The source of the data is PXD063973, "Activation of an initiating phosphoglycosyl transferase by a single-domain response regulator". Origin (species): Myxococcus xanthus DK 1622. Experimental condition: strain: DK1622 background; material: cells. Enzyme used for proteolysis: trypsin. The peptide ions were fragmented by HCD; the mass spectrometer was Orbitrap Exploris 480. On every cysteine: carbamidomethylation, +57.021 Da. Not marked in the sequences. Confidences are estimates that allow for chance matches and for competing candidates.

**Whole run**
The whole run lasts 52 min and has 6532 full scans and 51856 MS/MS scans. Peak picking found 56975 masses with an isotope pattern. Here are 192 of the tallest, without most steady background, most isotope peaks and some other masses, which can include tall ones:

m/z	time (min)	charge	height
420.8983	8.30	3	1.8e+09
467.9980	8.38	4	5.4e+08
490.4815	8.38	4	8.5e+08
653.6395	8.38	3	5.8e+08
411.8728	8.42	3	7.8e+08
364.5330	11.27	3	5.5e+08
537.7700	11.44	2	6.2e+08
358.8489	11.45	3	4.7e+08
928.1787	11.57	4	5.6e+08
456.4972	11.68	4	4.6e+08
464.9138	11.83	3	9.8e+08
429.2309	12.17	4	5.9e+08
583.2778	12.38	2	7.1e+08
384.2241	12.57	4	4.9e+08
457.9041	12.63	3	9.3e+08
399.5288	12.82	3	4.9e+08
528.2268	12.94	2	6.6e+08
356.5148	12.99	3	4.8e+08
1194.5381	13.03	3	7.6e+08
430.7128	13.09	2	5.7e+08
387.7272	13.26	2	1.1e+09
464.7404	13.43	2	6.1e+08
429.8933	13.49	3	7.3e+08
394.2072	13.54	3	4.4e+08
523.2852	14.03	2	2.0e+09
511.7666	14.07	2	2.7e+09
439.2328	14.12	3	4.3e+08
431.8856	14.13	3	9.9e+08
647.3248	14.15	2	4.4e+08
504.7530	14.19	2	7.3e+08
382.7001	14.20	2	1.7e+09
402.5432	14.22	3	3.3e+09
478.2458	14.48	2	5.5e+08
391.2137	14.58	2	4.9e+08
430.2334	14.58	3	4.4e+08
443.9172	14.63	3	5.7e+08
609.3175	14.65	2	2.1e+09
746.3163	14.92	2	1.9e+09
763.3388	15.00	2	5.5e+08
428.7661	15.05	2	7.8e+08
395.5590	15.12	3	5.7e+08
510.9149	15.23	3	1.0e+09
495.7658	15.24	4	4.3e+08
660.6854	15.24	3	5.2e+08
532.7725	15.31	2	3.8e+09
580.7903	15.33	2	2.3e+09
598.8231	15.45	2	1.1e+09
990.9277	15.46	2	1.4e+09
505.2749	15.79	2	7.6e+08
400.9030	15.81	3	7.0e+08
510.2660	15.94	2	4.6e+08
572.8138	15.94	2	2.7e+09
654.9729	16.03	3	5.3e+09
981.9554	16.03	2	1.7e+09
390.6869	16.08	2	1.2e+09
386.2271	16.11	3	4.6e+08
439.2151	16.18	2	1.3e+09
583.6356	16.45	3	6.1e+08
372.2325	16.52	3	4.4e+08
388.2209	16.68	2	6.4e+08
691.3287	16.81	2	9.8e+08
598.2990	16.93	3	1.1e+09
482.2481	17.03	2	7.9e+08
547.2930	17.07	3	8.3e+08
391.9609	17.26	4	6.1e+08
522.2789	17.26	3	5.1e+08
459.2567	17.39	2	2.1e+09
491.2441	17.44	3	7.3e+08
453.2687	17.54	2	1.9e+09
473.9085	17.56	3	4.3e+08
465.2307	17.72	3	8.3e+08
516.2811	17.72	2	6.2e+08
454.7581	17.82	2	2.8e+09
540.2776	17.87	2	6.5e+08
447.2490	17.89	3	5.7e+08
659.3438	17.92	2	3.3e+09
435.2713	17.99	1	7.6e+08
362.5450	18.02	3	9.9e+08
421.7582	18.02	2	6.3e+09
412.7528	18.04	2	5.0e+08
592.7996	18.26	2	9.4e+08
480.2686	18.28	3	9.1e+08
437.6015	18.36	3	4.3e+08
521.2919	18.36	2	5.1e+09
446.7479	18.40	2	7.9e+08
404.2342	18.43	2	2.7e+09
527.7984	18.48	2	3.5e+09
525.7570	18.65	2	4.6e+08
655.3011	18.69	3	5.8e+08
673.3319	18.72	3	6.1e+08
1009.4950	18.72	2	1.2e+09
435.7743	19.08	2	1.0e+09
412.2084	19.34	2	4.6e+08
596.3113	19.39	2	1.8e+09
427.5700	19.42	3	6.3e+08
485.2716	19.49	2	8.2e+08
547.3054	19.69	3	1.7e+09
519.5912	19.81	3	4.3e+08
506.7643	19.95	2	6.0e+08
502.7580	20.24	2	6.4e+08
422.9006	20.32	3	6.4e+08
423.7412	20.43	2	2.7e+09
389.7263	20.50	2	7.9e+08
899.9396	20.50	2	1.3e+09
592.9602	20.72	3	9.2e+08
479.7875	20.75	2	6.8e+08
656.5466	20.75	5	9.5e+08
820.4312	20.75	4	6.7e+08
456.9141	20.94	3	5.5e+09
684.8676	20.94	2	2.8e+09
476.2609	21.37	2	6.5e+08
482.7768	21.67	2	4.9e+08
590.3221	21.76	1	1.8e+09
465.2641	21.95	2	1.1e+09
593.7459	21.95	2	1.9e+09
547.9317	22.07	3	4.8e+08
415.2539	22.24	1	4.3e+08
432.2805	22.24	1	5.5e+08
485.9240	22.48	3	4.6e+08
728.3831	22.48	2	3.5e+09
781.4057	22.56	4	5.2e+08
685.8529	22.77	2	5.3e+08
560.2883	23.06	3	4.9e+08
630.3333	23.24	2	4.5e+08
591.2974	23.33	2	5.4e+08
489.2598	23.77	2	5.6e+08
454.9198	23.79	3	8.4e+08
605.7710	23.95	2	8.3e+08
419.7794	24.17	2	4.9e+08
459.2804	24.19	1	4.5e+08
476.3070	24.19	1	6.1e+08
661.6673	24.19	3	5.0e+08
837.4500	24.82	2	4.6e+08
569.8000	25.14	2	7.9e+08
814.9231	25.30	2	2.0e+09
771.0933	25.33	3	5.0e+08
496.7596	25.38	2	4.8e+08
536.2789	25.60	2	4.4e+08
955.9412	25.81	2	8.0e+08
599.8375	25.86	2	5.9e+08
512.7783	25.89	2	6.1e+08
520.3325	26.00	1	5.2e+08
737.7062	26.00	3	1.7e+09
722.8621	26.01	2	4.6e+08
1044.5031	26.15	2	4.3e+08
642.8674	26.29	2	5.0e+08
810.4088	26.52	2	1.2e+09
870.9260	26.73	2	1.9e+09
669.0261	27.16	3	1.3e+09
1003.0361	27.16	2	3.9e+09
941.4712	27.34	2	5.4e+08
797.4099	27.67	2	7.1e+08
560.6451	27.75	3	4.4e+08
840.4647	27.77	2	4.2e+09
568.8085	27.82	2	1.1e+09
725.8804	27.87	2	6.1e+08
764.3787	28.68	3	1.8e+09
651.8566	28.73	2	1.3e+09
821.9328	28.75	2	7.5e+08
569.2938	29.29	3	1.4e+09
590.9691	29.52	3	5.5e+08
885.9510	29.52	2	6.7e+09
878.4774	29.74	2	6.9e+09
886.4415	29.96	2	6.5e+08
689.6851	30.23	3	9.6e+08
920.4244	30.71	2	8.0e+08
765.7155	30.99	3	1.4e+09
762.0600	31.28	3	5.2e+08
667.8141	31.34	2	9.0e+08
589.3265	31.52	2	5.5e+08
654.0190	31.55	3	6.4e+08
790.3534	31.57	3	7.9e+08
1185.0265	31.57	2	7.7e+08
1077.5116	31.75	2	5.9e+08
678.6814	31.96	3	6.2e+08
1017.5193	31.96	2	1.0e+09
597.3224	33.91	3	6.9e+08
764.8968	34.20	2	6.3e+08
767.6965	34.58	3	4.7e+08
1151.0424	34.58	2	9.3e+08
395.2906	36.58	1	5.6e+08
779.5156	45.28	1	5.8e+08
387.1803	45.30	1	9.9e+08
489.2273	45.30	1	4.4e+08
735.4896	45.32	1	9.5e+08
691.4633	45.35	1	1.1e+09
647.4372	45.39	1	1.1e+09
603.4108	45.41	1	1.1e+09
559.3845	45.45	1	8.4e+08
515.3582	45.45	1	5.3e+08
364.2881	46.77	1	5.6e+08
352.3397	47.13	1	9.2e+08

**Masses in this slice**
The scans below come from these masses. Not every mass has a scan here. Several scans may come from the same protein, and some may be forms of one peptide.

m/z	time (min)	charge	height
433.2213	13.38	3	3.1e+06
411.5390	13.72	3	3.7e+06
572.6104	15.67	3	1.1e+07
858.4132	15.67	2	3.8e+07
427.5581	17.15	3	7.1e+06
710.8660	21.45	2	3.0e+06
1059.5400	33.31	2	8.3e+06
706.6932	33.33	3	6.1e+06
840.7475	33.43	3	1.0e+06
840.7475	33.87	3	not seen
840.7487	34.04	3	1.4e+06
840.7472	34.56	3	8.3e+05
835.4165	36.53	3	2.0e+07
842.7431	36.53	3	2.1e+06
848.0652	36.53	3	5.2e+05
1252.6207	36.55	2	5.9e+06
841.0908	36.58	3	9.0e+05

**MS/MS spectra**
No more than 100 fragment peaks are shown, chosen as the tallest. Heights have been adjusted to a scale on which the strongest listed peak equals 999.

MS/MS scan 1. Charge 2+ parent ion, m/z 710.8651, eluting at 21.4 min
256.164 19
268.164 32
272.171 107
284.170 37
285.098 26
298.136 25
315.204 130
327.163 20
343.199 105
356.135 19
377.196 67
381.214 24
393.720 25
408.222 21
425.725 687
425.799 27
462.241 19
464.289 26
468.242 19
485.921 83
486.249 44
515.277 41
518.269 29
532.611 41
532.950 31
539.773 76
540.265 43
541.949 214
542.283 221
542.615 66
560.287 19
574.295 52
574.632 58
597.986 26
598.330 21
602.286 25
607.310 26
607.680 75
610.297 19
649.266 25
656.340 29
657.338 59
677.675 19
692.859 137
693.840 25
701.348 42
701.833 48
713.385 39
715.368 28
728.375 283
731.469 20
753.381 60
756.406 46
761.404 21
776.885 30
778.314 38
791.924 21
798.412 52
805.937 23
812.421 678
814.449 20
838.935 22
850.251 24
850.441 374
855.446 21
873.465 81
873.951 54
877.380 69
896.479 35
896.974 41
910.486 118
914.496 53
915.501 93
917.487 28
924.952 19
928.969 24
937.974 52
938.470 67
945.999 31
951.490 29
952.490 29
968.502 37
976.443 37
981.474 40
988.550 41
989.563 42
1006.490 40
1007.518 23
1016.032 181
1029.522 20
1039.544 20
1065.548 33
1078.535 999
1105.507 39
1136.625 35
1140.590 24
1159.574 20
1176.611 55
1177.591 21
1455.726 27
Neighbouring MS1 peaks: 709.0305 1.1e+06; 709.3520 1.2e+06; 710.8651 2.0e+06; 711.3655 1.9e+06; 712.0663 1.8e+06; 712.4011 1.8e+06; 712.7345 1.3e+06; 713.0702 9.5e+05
What each peak is: 272.171 y2 +PR | 656.340 y6 | 753.381 y7 +P | 377.196 y7(2+) | 850.441 y8 +P | 425.725 y8(2+) | 981.474 y9 +M | 1078.535 y10 +P | 539.773 y10(2+) | 343.199 b4 | 315.204 a4 | 256.164 int(AAI)
Top hit: SAAIPMPPPSAEPR, 75%
Source protein: Serine-threonine protein kinase (MXAN_1088, Q1DDC5), if the peptide is right

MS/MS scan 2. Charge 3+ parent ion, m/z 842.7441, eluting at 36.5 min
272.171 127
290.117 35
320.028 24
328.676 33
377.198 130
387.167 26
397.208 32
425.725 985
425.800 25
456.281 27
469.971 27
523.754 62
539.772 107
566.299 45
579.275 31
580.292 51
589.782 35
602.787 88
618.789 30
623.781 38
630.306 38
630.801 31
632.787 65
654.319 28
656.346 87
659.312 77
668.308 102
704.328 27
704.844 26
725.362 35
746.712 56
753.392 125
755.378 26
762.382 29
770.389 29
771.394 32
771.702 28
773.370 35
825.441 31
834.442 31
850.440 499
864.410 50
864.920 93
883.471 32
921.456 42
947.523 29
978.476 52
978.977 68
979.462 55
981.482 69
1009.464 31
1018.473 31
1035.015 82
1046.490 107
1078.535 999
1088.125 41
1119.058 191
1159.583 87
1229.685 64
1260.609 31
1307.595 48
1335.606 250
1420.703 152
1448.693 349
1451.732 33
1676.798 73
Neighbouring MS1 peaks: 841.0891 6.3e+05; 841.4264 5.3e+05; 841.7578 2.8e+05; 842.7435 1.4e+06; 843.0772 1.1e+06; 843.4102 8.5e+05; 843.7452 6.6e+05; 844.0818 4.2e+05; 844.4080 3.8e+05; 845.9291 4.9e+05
What each peak is: none made
Top hit: none found

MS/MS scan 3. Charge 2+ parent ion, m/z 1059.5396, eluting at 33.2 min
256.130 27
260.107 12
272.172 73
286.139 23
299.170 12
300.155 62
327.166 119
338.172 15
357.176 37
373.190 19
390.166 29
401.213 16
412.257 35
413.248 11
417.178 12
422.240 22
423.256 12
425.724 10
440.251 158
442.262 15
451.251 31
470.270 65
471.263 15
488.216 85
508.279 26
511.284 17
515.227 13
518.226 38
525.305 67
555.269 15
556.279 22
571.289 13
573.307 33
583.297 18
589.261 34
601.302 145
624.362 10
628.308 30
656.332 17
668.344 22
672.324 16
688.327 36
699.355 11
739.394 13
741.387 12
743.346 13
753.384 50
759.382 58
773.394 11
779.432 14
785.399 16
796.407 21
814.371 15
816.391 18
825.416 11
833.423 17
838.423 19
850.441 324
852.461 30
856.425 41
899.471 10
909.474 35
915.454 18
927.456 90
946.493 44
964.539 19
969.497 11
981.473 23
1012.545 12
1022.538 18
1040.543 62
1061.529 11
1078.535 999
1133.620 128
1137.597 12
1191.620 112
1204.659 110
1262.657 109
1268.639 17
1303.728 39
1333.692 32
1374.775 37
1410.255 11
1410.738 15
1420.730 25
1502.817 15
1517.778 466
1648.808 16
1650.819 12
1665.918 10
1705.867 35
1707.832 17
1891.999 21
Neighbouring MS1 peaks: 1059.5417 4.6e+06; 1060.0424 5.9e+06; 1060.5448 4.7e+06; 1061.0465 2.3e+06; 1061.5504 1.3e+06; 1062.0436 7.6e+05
What each peak is: 272.172 y2 +PR | 401.213 y3 +E | 656.332 y6 +PSA | 753.384 y7 +P | 850.441 y8 +P | 981.473 y9 +M | 1078.535 y10 +P | 1191.620 y11 +I | 1262.657 y12 +A | 1333.692 y13 +A | 1420.730 y14 +S | 1517.778 y15 +P | 1648.808 y16 +M | 300.155 b3 +ALD | 601.302 b6 +LGM | 856.425 b9 +PSA | 927.456 b10 +A | 1040.543 b11 +I | 1137.597 b12 +P | 1268.639 b13 +M | 833.423 y8-NH3 | 816.391 y16-NH3(2+) | 583.297 b6-H2O | 1022.538 b11-H2O | 573.307 a6 | 899.471 a10 | 1012.545 a11 | 256.130 int(PSA) | 286.139 int(DLG) | 327.166 int(PSAA) | 417.178 int(DLGM) | 440.251 int(PSAAI)
Top hit: ALDLGMPSAAIPMPPPSAEPR, 99%
Source protein: Serine-threonine protein kinase (MXAN_1088, Q1DDC5)

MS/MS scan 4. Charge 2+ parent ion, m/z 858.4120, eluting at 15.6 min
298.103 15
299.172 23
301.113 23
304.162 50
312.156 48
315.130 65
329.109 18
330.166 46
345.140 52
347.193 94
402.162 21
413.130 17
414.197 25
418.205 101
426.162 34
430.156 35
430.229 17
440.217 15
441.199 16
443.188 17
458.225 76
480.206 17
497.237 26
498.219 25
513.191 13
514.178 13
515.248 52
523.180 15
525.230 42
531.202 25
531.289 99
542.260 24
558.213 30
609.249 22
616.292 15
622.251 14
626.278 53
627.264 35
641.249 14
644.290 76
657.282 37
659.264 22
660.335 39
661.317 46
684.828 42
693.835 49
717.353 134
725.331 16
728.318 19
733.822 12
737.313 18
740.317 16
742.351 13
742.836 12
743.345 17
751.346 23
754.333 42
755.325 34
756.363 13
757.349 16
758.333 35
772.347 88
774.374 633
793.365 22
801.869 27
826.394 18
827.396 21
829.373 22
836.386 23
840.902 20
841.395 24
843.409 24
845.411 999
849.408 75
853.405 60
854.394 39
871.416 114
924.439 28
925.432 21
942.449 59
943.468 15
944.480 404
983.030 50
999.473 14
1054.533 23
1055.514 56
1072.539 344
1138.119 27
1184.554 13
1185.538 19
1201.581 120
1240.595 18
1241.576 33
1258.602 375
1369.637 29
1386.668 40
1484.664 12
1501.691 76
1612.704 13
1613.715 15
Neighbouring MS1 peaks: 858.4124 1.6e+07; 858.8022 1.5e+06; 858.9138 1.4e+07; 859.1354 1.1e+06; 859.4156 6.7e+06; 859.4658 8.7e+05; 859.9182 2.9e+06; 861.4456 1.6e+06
What each peak is: 304.162 y2 +ER | 418.205 y3 +N | 531.289 y4 +L | 660.335 y5 +E | 717.353 y6 +G | 774.374 y7 +G | 845.411 y8 +A | 944.480 y9 +V | 1072.539 y10 +Q | 1201.581 y11 +E | 1258.602 y12 +G | 1386.668 y13 +Q | 693.835 y13(2+) | 1501.691 y14 +D | 751.346 y14(2+) | 801.869 y15(2+) +T | 330.166 b3 +LTD | 458.225 b4 +Q | 515.248 b5 +G | 644.290 b6 +E | 772.347 b7 +Q | 871.416 b8 +V | 942.449 b9 +A | 999.473 b10 +G | 1185.538 b12 +GE | 756.363 y7-H2O | 757.349 y7-NH3 | 827.396 y8-H2O | 1054.533 y10-H2O | 1055.514 y10-NH3 | 1184.554 y11-NH3 | 1240.595 y12-H2O | 1241.576 y12-NH3 | 1369.637 y13-NH3 | 684.828 y13-H2O(2+) | 1484.664 y14-NH3 | 742.836 y14-NH3(2+) | 793.365 y15-NH3(2+) | 312.156 b3-H2O | 440.217 b4-H2O | 441.199 b4-NH3 | 497.237 b5-H2O | 498.219 b5-NH3 | 626.278 b6-H2O | 627.264 b6-NH3 | 754.333 b7-H2O | 755.325 b7-NH3 | 853.405 b8-H2O | 854.394 b8-NH3 | 924.439 b9-H2O | 925.432 b9-NH3 | 430.229 a4 | 616.292 a6 | 849.408 p-H2O(2+) | 299.172 int(QVA) | 301.113 int(DQG) | 315.130 int(QGE) | 345.140 int(TDQ) | 402.162 int(TDQG) | 414.197 int(GEQV) | 430.156 int(DQGE) | 443.188 int(QGEQ)
Top hit: LTDQGEQVAGGELNER, 99%
Source protein: Serine-threonine protein kinase (MXAN_1088, Q1DDC5)

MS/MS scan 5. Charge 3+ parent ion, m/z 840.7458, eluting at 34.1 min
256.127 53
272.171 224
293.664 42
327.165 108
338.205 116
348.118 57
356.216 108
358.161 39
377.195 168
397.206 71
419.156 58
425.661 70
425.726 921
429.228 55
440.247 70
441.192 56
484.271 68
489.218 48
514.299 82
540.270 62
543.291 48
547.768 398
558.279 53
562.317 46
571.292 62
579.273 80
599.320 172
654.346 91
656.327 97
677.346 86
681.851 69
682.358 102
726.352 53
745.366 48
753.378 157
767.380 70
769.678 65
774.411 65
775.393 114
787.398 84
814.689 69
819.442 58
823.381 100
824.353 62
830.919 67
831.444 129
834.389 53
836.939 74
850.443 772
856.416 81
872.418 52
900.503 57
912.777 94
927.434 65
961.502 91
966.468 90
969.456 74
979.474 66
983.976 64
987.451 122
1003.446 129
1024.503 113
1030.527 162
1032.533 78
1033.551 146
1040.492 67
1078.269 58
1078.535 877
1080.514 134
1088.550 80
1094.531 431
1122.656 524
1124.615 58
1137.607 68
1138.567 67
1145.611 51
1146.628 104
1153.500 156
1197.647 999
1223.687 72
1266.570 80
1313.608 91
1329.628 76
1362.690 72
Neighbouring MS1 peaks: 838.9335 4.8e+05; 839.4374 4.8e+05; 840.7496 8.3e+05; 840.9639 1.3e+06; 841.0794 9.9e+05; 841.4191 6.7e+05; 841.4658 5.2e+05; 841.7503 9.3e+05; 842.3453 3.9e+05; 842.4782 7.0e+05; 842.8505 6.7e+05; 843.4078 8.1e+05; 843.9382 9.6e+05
Compared with scan 3, this peptide measures about 402.15 Da heavier. Recurring here: that scan's y2, y6, y7 and y8.
What each peak is: 272.171 y2 +PR | 656.327 y6 | 753.378 y7 +P | 377.195 y7(2+) | 850.443 y8 +P | 425.726 y8(2+) | 1094.531 y10 +PM[Oxidation] | 547.768 y10(2+) | 767.380 y15(2+) | 571.292 b6 | 856.416 b9 +DLG | 987.451 b10 +M | 1313.608 b14 | 979.474 y9-H2O | 1030.527 y10-CH4SO | 966.468 y19-H2O(2+) | 969.456 b10-H2O | 543.291 a6 | 256.127 int(PSA) | 327.165 int(PSAA) | 397.206 int(PALD) | 440.247 int(PSAAI) | 579.273 int(PPPSAE)
Top hit: SAMPALDLGMPSAAIPM[Oxidation]PPPSAEPR, 90%
Source protein: Serine-threonine protein kinase (MXAN_1088, Q1DDC5)

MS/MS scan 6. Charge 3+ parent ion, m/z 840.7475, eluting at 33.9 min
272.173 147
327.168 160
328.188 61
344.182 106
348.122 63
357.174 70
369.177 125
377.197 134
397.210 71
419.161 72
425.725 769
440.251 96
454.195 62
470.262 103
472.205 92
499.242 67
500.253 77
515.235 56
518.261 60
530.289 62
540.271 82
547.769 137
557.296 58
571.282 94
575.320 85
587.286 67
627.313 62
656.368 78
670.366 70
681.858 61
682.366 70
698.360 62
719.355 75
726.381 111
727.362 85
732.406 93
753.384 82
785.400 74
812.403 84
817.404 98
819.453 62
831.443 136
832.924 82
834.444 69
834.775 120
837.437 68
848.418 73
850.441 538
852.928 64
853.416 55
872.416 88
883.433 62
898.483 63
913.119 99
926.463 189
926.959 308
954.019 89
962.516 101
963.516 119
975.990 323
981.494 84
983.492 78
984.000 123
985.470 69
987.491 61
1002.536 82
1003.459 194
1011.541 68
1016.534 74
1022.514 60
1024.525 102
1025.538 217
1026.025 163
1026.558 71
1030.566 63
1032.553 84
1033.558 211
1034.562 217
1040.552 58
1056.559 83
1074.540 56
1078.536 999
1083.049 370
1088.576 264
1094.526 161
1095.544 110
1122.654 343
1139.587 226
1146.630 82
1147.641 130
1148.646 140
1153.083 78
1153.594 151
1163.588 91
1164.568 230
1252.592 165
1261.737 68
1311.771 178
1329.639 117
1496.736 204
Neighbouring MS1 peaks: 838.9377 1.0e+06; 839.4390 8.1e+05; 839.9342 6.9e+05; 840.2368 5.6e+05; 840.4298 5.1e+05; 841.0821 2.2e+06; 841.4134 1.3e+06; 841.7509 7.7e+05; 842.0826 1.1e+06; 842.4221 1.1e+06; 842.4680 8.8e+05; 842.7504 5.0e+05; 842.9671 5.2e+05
Same precursor as scan 5 and at about the same time. A modification may sit on another residue here, which would move the fragments between the two sites. The peaks in common include that scan's y2, y7, y7(2+), y8 and y8(2+).
What each peak is: 272.173 y2 +PR | 753.384 y7 | 377.197 y7(2+) | 850.441 y8 +P | 425.725 y8(2+) | 981.494 y9 +M | 1078.536 y10 +P | 853.416 y17(2+) | 587.286 b6 | 872.416 b9 +DLG | 1003.459 b10 +M | 1329.639 b14 | 327.168 int(PSAA) | 397.210 int(PALD) | 440.251 int(PSAAI)
Top hit: SAM[Oxidation]PALDLGMPSAAIPMPPPSAEPR, 85%; else SAMPALDLGM[Oxidation]PSAAIPMPPPSAEPR, 5%
These differ only in where the modification sits.
Source protein: Serine-threonine protein kinase (MXAN_1088, Q1DDC5)

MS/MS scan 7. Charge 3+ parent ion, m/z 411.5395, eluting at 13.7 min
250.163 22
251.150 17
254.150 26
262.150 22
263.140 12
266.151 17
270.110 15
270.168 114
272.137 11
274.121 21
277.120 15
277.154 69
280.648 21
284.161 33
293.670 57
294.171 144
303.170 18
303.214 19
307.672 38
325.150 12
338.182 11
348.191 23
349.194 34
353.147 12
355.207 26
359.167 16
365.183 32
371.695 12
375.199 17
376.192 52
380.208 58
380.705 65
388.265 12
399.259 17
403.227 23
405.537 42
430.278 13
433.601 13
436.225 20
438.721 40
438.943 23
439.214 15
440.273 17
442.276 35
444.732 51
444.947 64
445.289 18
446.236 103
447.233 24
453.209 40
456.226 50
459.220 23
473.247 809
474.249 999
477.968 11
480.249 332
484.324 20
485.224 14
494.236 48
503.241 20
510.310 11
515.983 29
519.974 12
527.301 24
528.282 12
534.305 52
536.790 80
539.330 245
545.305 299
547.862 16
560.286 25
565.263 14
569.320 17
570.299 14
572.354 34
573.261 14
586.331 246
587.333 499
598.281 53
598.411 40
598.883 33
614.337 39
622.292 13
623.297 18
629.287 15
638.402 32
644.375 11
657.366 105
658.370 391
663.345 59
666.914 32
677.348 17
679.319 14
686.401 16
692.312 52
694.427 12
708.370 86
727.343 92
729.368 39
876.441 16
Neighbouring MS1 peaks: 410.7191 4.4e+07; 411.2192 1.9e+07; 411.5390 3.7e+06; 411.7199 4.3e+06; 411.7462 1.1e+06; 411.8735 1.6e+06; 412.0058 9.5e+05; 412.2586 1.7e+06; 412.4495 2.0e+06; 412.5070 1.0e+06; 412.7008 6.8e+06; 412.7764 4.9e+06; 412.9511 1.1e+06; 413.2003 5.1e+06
What each peak is: 380.208 y6(2+) | 444.732 y7(2+) +E | 480.249 y8(2+) +A | 536.790 y9(2+) +L | 274.121 b2 +CL | 371.695 y6-NH3(2+) | 528.282 y9-NH3(2+) | 456.226 b8-H2O(2+) | 405.537 p-H2O(3+)
Top hit: CLAELGERER, 90%
Source protein: Cyclic nucleotide-binding domain protein (MXAN_2521, Q1D9D3)
Probably mixed in: GTLPDGTEFDSSHKR, 4+, precursor 412.45. Ions: 303.214 y2 | 440.273 y3 | 527.301 y4 | 614.337 y5 | 729.368 y6

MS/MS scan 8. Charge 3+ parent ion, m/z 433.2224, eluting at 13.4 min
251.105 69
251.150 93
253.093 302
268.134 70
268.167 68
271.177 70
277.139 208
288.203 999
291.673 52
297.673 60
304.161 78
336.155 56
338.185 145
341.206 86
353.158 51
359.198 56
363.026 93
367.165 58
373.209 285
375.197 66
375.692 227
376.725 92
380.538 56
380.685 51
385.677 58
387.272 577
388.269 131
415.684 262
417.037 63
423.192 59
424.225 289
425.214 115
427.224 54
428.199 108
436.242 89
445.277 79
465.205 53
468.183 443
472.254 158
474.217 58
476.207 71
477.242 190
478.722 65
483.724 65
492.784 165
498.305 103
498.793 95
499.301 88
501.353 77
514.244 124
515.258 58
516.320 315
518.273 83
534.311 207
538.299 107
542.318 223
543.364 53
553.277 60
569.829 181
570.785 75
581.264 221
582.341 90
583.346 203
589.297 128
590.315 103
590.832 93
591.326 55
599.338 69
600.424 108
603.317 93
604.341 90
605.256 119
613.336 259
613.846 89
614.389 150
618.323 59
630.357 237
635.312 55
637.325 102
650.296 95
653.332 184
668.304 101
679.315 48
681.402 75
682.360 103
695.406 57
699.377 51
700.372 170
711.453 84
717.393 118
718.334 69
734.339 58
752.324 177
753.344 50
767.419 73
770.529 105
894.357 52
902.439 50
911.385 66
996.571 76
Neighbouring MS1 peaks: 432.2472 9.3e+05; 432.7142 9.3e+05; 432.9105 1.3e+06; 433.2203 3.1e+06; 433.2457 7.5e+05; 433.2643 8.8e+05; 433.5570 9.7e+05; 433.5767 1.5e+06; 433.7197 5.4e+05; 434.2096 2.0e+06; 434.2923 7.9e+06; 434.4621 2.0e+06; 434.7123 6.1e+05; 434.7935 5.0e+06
What each peak is: 288.203 y2 +IR | 387.272 y3 +V | 516.320 y4 +E | 630.357 y5 +N | 717.393 y6 +S | 359.198 y6(2+) | 353.158 b3 +SQH | 468.183 b4 +D | 581.264 b5 +I | 668.304 b6 +S | 911.385 b8 +NE | 271.177 y2-NH3 | 498.305 y4-H2O | 613.336 y5-NH3 | 699.377 y6-H2O | 650.296 b6-H2O | 894.357 b8-NH3 | 553.277 a5
Top hit: SQHDISNEVIR, 99%
Source protein: Outer membrane protein, OmpH family (MXAN_4727, Q1D384)

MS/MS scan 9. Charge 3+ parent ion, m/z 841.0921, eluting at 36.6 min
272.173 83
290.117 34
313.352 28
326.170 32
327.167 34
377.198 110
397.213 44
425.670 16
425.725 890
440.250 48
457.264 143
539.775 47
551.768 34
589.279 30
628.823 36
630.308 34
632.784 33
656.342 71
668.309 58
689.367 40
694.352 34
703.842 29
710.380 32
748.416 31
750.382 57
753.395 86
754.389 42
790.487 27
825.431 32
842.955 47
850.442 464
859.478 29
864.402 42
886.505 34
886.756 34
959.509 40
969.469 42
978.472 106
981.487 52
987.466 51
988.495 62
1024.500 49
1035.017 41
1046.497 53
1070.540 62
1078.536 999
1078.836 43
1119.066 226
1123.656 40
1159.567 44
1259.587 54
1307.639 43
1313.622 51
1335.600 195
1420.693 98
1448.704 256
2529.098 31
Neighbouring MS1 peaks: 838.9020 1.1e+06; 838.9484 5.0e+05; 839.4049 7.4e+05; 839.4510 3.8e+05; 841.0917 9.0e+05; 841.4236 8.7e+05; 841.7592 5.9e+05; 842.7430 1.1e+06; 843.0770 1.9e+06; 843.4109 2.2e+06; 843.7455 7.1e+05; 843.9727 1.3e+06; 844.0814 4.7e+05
What each peak is: 272.173 y2 +PR | 656.342 y6 | 753.395 y7 +P | 377.198 y7(2+) | 850.442 y8 +P | 425.725 y8(2+) | 981.487 y9 +M | 1078.536 y10 +P | 539.775 y10(2+) | 290.117 b3 +SAM | 987.466 b10 | 668.309 b7-H2O | 969.469 b10-H2O
Top hit: SAMPALDLGMP[Oxidation]SAAIPMPPPSAEPR selected as M+1, 55%; else SAMPALDLGM[Oxidation]PSAAIPMPPPSAEPR selected as M+1, 30%
These differ only in where the modification sits.
Source protein: Serine-threonine protein kinase (MXAN_1088, Q1DDC5)

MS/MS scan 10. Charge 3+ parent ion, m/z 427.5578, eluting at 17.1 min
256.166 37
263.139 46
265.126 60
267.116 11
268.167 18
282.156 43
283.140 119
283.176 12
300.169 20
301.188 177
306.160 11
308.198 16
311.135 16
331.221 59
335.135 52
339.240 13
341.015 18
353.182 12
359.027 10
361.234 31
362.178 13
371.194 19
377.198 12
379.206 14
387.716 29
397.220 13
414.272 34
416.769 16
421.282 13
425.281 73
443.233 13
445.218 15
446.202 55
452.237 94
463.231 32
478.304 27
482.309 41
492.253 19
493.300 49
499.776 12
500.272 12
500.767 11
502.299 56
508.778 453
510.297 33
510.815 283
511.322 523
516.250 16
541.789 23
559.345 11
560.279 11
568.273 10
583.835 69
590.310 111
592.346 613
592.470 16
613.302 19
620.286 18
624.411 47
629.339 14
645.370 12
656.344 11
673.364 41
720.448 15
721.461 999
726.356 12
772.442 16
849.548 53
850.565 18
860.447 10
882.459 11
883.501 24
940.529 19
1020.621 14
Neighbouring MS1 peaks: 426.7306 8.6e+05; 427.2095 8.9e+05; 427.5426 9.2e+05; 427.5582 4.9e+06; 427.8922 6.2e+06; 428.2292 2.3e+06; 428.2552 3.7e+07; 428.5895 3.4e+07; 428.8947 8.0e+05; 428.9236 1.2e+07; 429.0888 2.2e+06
What each peak is: 331.221 y2 +RR | 387.716 y6(2+) | 452.237 y7(2+) +E | 508.778 y8(2+) +L | 590.310 y9(2+) +Y | 516.250 y4-NH3 | 629.339 y5-NH3 | 379.206 y6-NH3(2+) | 443.233 y7-H2O(2+) | 499.776 y8-H2O(2+)
Top hit: TYLEQLSDRR, 99%
Source protein: Cyclic nucleotide-binding domain protein (MXAN_2521, Q1D9D3)
Probably mixed in: VYGNKPLPIGPK, 3+, precursor 428.26. Ions: 263.139 b2 | 301.188 y3 | 414.272 y4 | 511.322 y5 | 624.411 y6 | 721.461 y7 | 772.442 b7 | 1020.621 y10

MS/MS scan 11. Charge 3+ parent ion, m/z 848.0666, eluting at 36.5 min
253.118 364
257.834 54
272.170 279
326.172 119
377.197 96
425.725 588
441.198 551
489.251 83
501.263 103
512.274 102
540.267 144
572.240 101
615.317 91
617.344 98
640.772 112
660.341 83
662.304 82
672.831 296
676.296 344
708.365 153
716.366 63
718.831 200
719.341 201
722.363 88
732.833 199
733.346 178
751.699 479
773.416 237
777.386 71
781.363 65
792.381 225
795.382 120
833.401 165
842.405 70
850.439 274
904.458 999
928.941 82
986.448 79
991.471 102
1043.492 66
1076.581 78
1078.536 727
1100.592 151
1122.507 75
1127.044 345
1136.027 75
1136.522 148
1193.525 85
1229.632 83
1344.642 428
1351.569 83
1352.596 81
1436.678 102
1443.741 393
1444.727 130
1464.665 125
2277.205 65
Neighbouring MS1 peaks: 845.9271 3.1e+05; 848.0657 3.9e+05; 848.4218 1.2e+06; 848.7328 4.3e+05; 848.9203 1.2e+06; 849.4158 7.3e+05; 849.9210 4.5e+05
What each peak is: 272.170 y2 +PR | 377.197 y7(2+) | 850.439 y8 +P | 425.725 y8(2+) | 1078.536 y10 +PM | 986.448 y19(2+) | 1127.044 y22(2+) +PAL | 751.699 y22(3+) | 795.382 y23(3+) +M | 1351.569 b14 | 1464.665 b15 +I | 833.401 y8-NH3 | 842.405 p-NH3(3+)
Top hit: SAMPALDLGMPSAAIPMPPPSAEPR, carrying a potassium ion in place of a proton (+37.956 Da) at an undetermined site, 40%
Source protein: Serine-threonine protein kinase (MXAN_1088, Q1DDC5), if the peptide is right

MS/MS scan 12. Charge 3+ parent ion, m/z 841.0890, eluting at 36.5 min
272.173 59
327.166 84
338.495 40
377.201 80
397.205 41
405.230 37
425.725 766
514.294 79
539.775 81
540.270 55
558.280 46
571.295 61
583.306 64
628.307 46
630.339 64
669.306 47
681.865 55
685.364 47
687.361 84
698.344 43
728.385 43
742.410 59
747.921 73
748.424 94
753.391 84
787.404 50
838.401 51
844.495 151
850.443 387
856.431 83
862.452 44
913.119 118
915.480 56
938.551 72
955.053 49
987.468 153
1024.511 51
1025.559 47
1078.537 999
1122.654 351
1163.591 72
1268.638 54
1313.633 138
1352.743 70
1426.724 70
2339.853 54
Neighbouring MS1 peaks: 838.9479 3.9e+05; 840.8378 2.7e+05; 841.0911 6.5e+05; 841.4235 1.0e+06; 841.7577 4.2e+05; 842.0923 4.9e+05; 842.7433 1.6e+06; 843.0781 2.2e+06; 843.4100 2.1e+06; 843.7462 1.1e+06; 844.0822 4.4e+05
What each peak is: 272.173 y2 +PR | 753.391 y7 | 377.201 y7(2+) | 850.443 y8 +P | 425.725 y8(2+) | 571.295 b6 | 856.431 b9 +DLG | 987.468 b10 +M | 1313.633 b14 | 1426.724 b15 +I | 327.166 int(PSAA)
Top hit: SAMPALDLGMPSAAIPM[Oxidation]PPPSAEPR selected as M+1, 45%; else SAMPALDLGMP[Oxidation]SAAIPMPPPSAEPR selected as M+1, 25%; else SAMPALDLGM[Oxidation]PSAAIPMPPPSAEPR selected as M+1, 20%
These differ only in where the modification sits.
Source protein: Serine-threonine protein kinase (MXAN_1088, Q1DDC5)

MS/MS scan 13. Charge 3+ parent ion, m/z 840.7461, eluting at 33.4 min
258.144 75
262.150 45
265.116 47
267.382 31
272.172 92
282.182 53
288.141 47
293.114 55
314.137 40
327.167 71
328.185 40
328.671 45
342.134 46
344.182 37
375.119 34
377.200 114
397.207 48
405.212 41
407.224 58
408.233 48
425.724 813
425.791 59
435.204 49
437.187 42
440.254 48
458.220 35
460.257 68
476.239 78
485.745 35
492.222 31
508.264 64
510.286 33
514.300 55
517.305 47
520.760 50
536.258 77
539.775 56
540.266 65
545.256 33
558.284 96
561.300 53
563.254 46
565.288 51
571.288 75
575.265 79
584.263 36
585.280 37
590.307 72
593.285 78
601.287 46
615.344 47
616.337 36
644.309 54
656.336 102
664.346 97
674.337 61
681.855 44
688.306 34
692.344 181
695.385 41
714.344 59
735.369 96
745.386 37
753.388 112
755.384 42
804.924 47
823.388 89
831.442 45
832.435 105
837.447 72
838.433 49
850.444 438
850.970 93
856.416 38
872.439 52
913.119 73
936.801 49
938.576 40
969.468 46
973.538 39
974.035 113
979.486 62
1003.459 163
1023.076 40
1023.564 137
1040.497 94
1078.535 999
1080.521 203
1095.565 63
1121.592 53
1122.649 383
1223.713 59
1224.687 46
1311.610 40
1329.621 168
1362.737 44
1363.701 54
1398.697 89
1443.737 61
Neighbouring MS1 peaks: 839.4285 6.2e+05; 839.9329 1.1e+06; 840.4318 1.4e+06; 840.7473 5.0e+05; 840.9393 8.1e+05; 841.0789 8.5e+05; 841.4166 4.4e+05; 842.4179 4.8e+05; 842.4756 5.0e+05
Same precursor as scan 5. A modification may sit on another residue here, which would move the fragments between the two sites. The peaks in common include that scan's b6, b9, y2, y6, y7, y7(2+), y8 and y8(2+).
What each peak is: 272.172 y2 +PR | 656.336 y6 | 328.671 y6(2+) | 753.388 y7 +P | 377.200 y7(2+) | 850.444 y8 +P | 425.724 y8(2+) | 1078.535 y10 +PM | 539.775 y10(2+) | 571.288 b6 | 856.416 b9 +DLG | 1003.459 b10 +M[Oxidation] | 1329.621 b14 | 832.435 y8-H2O | 1311.610 b14-H2O | 282.182 int(PAL) | 327.167 int(PSAA) | 397.207 int(PALD) | 440.254 int(PSAAI)
Top hit: SAMPALDLGM[Oxidation]PSAAIPMPPPSAEPR, 90%
Source protein: Serine-threonine protein kinase (MXAN_1088, Q1DDC5)

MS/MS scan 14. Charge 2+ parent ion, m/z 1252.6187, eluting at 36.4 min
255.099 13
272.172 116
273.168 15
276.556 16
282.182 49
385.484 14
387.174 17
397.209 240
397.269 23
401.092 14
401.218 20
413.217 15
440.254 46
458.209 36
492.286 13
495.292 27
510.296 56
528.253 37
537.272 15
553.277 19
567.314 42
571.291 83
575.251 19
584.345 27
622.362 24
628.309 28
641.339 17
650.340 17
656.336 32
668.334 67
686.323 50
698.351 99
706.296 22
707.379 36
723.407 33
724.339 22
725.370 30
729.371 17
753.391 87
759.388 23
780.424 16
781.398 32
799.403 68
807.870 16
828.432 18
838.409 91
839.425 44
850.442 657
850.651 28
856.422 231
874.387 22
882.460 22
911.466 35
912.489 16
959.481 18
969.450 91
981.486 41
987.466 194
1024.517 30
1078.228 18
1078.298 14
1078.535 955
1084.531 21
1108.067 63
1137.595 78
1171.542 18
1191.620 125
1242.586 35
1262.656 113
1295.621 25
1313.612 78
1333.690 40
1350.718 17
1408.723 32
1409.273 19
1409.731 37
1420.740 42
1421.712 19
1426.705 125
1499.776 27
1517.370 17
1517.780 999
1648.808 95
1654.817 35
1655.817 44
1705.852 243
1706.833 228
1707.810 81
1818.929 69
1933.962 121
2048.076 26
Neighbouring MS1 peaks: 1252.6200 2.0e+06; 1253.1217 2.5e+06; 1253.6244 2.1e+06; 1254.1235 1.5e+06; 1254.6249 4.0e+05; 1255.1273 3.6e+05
Relative to scan 5, this peptide measures about 15.99 Da lighter. Recurring here: scan 5's b6, b9, b10, b14, y2, y6, y7 and y8. Shifted by that mass, divided by the ion's charge: scan 5's y10 to 1078.535, y15(2+) to 759.388.
What each peak is: 272.172 y2 +PR | 401.218 y3 +E | 656.336 y6 +PSA | 753.391 y7 +P | 850.442 y8 +P | 981.486 y9 +M | 1078.535 y10 +P | 1191.620 y11 +I | 1262.656 y12 +A | 1333.690 y13 +A | 1420.740 y14 +S | 1517.780 y15 +P | 759.388 y15(2+) | 1648.808 y16 +M | 1705.852 y17 +G | 1818.929 y18 +L | 1933.962 y19 +D | 1108.067 y22(2+) +PAL | 387.174 b4 | 458.209 b5 +A | 571.291 b6 +L | 686.323 b7 +D | 799.403 b8 +L | 856.422 b9 +G | 987.466 b10 +M | 1084.531 b11 +P | 1171.542 b12 +S | 1242.586 b13 +A | 1313.612 b14 +A | 1426.705 b15 +I | 1654.817 b17 +PM | 1499.776 y15-H2O | 553.277 b6-H2O | 781.398 b8-H2O | 838.409 b9-H2O | 969.450 b10-H2O | 1295.621 b14-H2O | 828.432 a9 | 282.182 int(PAL) | 397.209 int(PALD) | 440.254 int(PSAAI) | 510.296 int(PALDL) | 567.314 int(PALDLG) | 1655.817 b17 M+1
Top hit: SAMPALDLGMPSAAIPMPPPSAEPR, 99%
Source protein: Serine-threonine protein kinase (MXAN_1088, Q1DDC5)

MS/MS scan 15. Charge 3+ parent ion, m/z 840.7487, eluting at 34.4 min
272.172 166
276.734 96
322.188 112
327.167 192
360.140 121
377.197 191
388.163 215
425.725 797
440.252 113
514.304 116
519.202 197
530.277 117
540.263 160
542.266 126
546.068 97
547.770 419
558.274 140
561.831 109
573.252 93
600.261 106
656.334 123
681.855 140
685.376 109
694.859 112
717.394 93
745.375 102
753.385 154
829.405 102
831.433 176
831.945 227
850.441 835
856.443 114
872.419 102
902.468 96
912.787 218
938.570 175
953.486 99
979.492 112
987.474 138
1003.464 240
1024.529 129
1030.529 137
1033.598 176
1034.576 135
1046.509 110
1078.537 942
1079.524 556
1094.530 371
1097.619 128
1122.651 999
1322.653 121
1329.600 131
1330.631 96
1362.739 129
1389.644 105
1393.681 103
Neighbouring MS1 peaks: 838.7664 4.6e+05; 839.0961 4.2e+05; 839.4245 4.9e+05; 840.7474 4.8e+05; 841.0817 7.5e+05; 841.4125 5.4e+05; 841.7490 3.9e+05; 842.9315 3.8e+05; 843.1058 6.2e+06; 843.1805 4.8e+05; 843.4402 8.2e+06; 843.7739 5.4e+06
Same precursor as scan 6. Recurring here: scan 6's b9, b10, y2, y7, y7(2+), y8, y8(2+) and y10.
What each peak is: 272.172 y2 +PR | 656.334 y6 | 753.385 y7 +P | 377.197 y7(2+) | 850.441 y8 +P | 425.725 y8(2+) | 1078.537 y10 +PM | 872.419 b9 | 1003.464 b10 +M | 1329.600 b14 | 542.266 y5-NH3 | 327.167 int(PSAA) | 440.252 int(PSAAI)
Top hit: SAM[Oxidation]PALDLGMPSAAIPMPPPSAEPR, 55%; else SAMPALDLGMPSAAIPM[Oxidation]PPPSAEPR, 30%; else SAMPALDLGM[Oxidation]PSAAIPMPPPSAEPR, 5%
These differ only in where the modification sits.
Source protein: Serine-threonine protein kinase (MXAN_1088, Q1DDC5)

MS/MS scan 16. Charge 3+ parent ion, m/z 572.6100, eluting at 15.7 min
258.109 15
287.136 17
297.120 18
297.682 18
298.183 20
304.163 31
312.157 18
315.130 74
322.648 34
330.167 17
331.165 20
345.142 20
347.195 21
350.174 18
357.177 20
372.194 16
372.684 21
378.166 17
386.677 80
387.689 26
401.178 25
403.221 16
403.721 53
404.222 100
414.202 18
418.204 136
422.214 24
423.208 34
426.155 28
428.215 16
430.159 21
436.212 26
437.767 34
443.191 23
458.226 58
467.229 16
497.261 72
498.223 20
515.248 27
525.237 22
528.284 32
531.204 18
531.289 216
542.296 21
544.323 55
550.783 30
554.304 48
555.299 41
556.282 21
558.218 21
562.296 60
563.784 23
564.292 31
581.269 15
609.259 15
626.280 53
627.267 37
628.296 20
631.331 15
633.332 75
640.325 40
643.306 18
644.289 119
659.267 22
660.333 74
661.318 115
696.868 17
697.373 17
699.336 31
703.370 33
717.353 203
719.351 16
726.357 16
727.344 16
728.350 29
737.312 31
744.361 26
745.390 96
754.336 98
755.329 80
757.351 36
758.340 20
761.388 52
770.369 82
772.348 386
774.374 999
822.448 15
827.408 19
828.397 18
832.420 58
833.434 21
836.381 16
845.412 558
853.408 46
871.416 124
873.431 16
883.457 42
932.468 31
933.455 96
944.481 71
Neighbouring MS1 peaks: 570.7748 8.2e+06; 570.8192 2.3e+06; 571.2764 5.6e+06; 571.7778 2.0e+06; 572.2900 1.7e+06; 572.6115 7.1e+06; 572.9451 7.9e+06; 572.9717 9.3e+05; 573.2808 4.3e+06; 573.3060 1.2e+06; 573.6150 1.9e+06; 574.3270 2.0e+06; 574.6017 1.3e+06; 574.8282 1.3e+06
The same neutral mass as scan 4, in a different charge state and at about the same time. Shared peaks include scan 4's y2, y3, y4, y5, y6, y7, y8 and y9.
What each peak is: 304.163 y2 +ER | 418.204 y3 +N | 531.289 y4 +L | 660.333 y5 +E | 717.353 y6 +G | 774.374 y7 +G | 387.689 y7(2+) | 845.412 y8 +A | 423.208 y8(2+) | 944.481 y9 +V | 330.167 b3 +LTD | 458.226 b4 +Q | 515.248 b5 +G | 644.289 b6 +E | 772.348 b7 +Q | 871.416 b8 +V | 287.136 y2-NH3 | 401.178 y3-NH3 | 643.306 y5-NH3 | 699.336 y6-H2O | 350.174 y6-H2O(2+) | 757.351 y7-NH3 | 827.408 y8-H2O | 414.202 y8-H2O(2+) | 312.157 b3-H2O | 498.223 b5-NH3 | 626.280 b6-H2O | 627.267 b6-NH3 | 754.336 b7-H2O | 853.408 b8-H2O | 258.109 int(EQ) | 297.120 int(QGE-H2O) | 315.130 int(QGE) | 345.142 int(TDQ) | 357.177 int(EQV) | 428.215 int(EQVA) | 430.159 int(DQGE) | 443.191 int(QGEQ)
Top hit: LTDQGEQVAGGELNER, 99%
Source protein: Serine-threonine protein kinase (MXAN_1088, Q1DDC5)
Probably mixed in: KDPTADAALAQASQTAR, 3+, precursor 572.30. Ions: 562.296 y5 | 628.296 b6 | 633.332 y6 | 761.388 y7 | 770.369 b8 | 883.457 b9

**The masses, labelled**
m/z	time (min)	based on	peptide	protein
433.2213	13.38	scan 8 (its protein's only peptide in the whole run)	SQHDISNEVIR	Outer membrane protein, OmpH family (Q1D384) (rests on one peptide)
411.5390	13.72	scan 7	CLAELGERER	Cyclic nucleotide-binding domain protein (Q1D9D3)
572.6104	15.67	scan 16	LTDQGEQVAGGELNER	Serine-threonine protein kinase (Q1DDC5)
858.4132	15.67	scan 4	LTDQGEQVAGGELNER	Serine-threonine protein kinase (Q1DDC5)
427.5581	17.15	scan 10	TYLEQLSDRR	Cyclic nucleotide-binding domain protein (Q1D9D3)
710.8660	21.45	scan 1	SAAIPMPPPSAEPR (uncertain)	Serine-threonine protein kinase (Q1DDC5), if the peptide is right
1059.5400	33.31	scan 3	ALDLGMPSAAIPMPPPSAEPR	Serine-threonine protein kinase (Q1DDC5)
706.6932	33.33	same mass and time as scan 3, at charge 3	ALDLGMPSAAIPMPPPSAEPR	Serine-threonine protein kinase (Q1DDC5)
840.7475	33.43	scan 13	SAMPALDLGM[Oxidation]PSAAIPMPPPSAEPR	Serine-threonine protein kinase (Q1DDC5)
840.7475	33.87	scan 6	SAM[Oxidation]PALDLGMPSAAIPMPPPSAEPR (site uncertain)	Serine-threonine protein kinase (Q1DDC5)
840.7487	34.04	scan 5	SAMPALDLGMPSAAIPM[Oxidation]PPPSAEPR	Serine-threonine protein kinase (Q1DDC5)
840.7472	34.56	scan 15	SAM[Oxidation]PALDLGMPSAAIPMPPPSAEPR (site uncertain)	Serine-threonine protein kinase (Q1DDC5)
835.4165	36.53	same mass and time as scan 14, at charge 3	SAMPALDLGMPSAAIPMPPPSAEPR	Serine-threonine protein kinase (Q1DDC5)
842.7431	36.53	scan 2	unassigned	-
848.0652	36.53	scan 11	SAMPALDLGMPSAAIPMPPPSAEPR + a potassium ion in place of a proton (+37.956 Da) (site open) (only a guess)	Serine-threonine protein kinase (Q1DDC5), if the peptide is right
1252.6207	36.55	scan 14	SAMPALDLGMPSAAIPMPPPSAEPR	Serine-threonine protein kinase (Q1DDC5)
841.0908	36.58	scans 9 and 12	SAMPALDLGMP[Oxidation]SAAIPMPPPSAEPR selected as M+1 (site uncertain)	Serine-threonine protein kinase (Q1DDC5)

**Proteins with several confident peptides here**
- Scans 3, 4, 5, 6, 9, 12, 13, 14, 15 and 16: 3 peptides of Serine-threonine protein kinase (MXAN_1088, Q1DDC5). These scans cover residues 72-87 and 157-181 of its 516 residues. Scans 1 and 11 may belong here too.
- Scans 7 and 10: 2 peptides of Cyclic nucleotide-binding domain protein (MXAN_2521, Q1D9D3). These scans cover residues 52-61 and 414-423 of its 449 residues.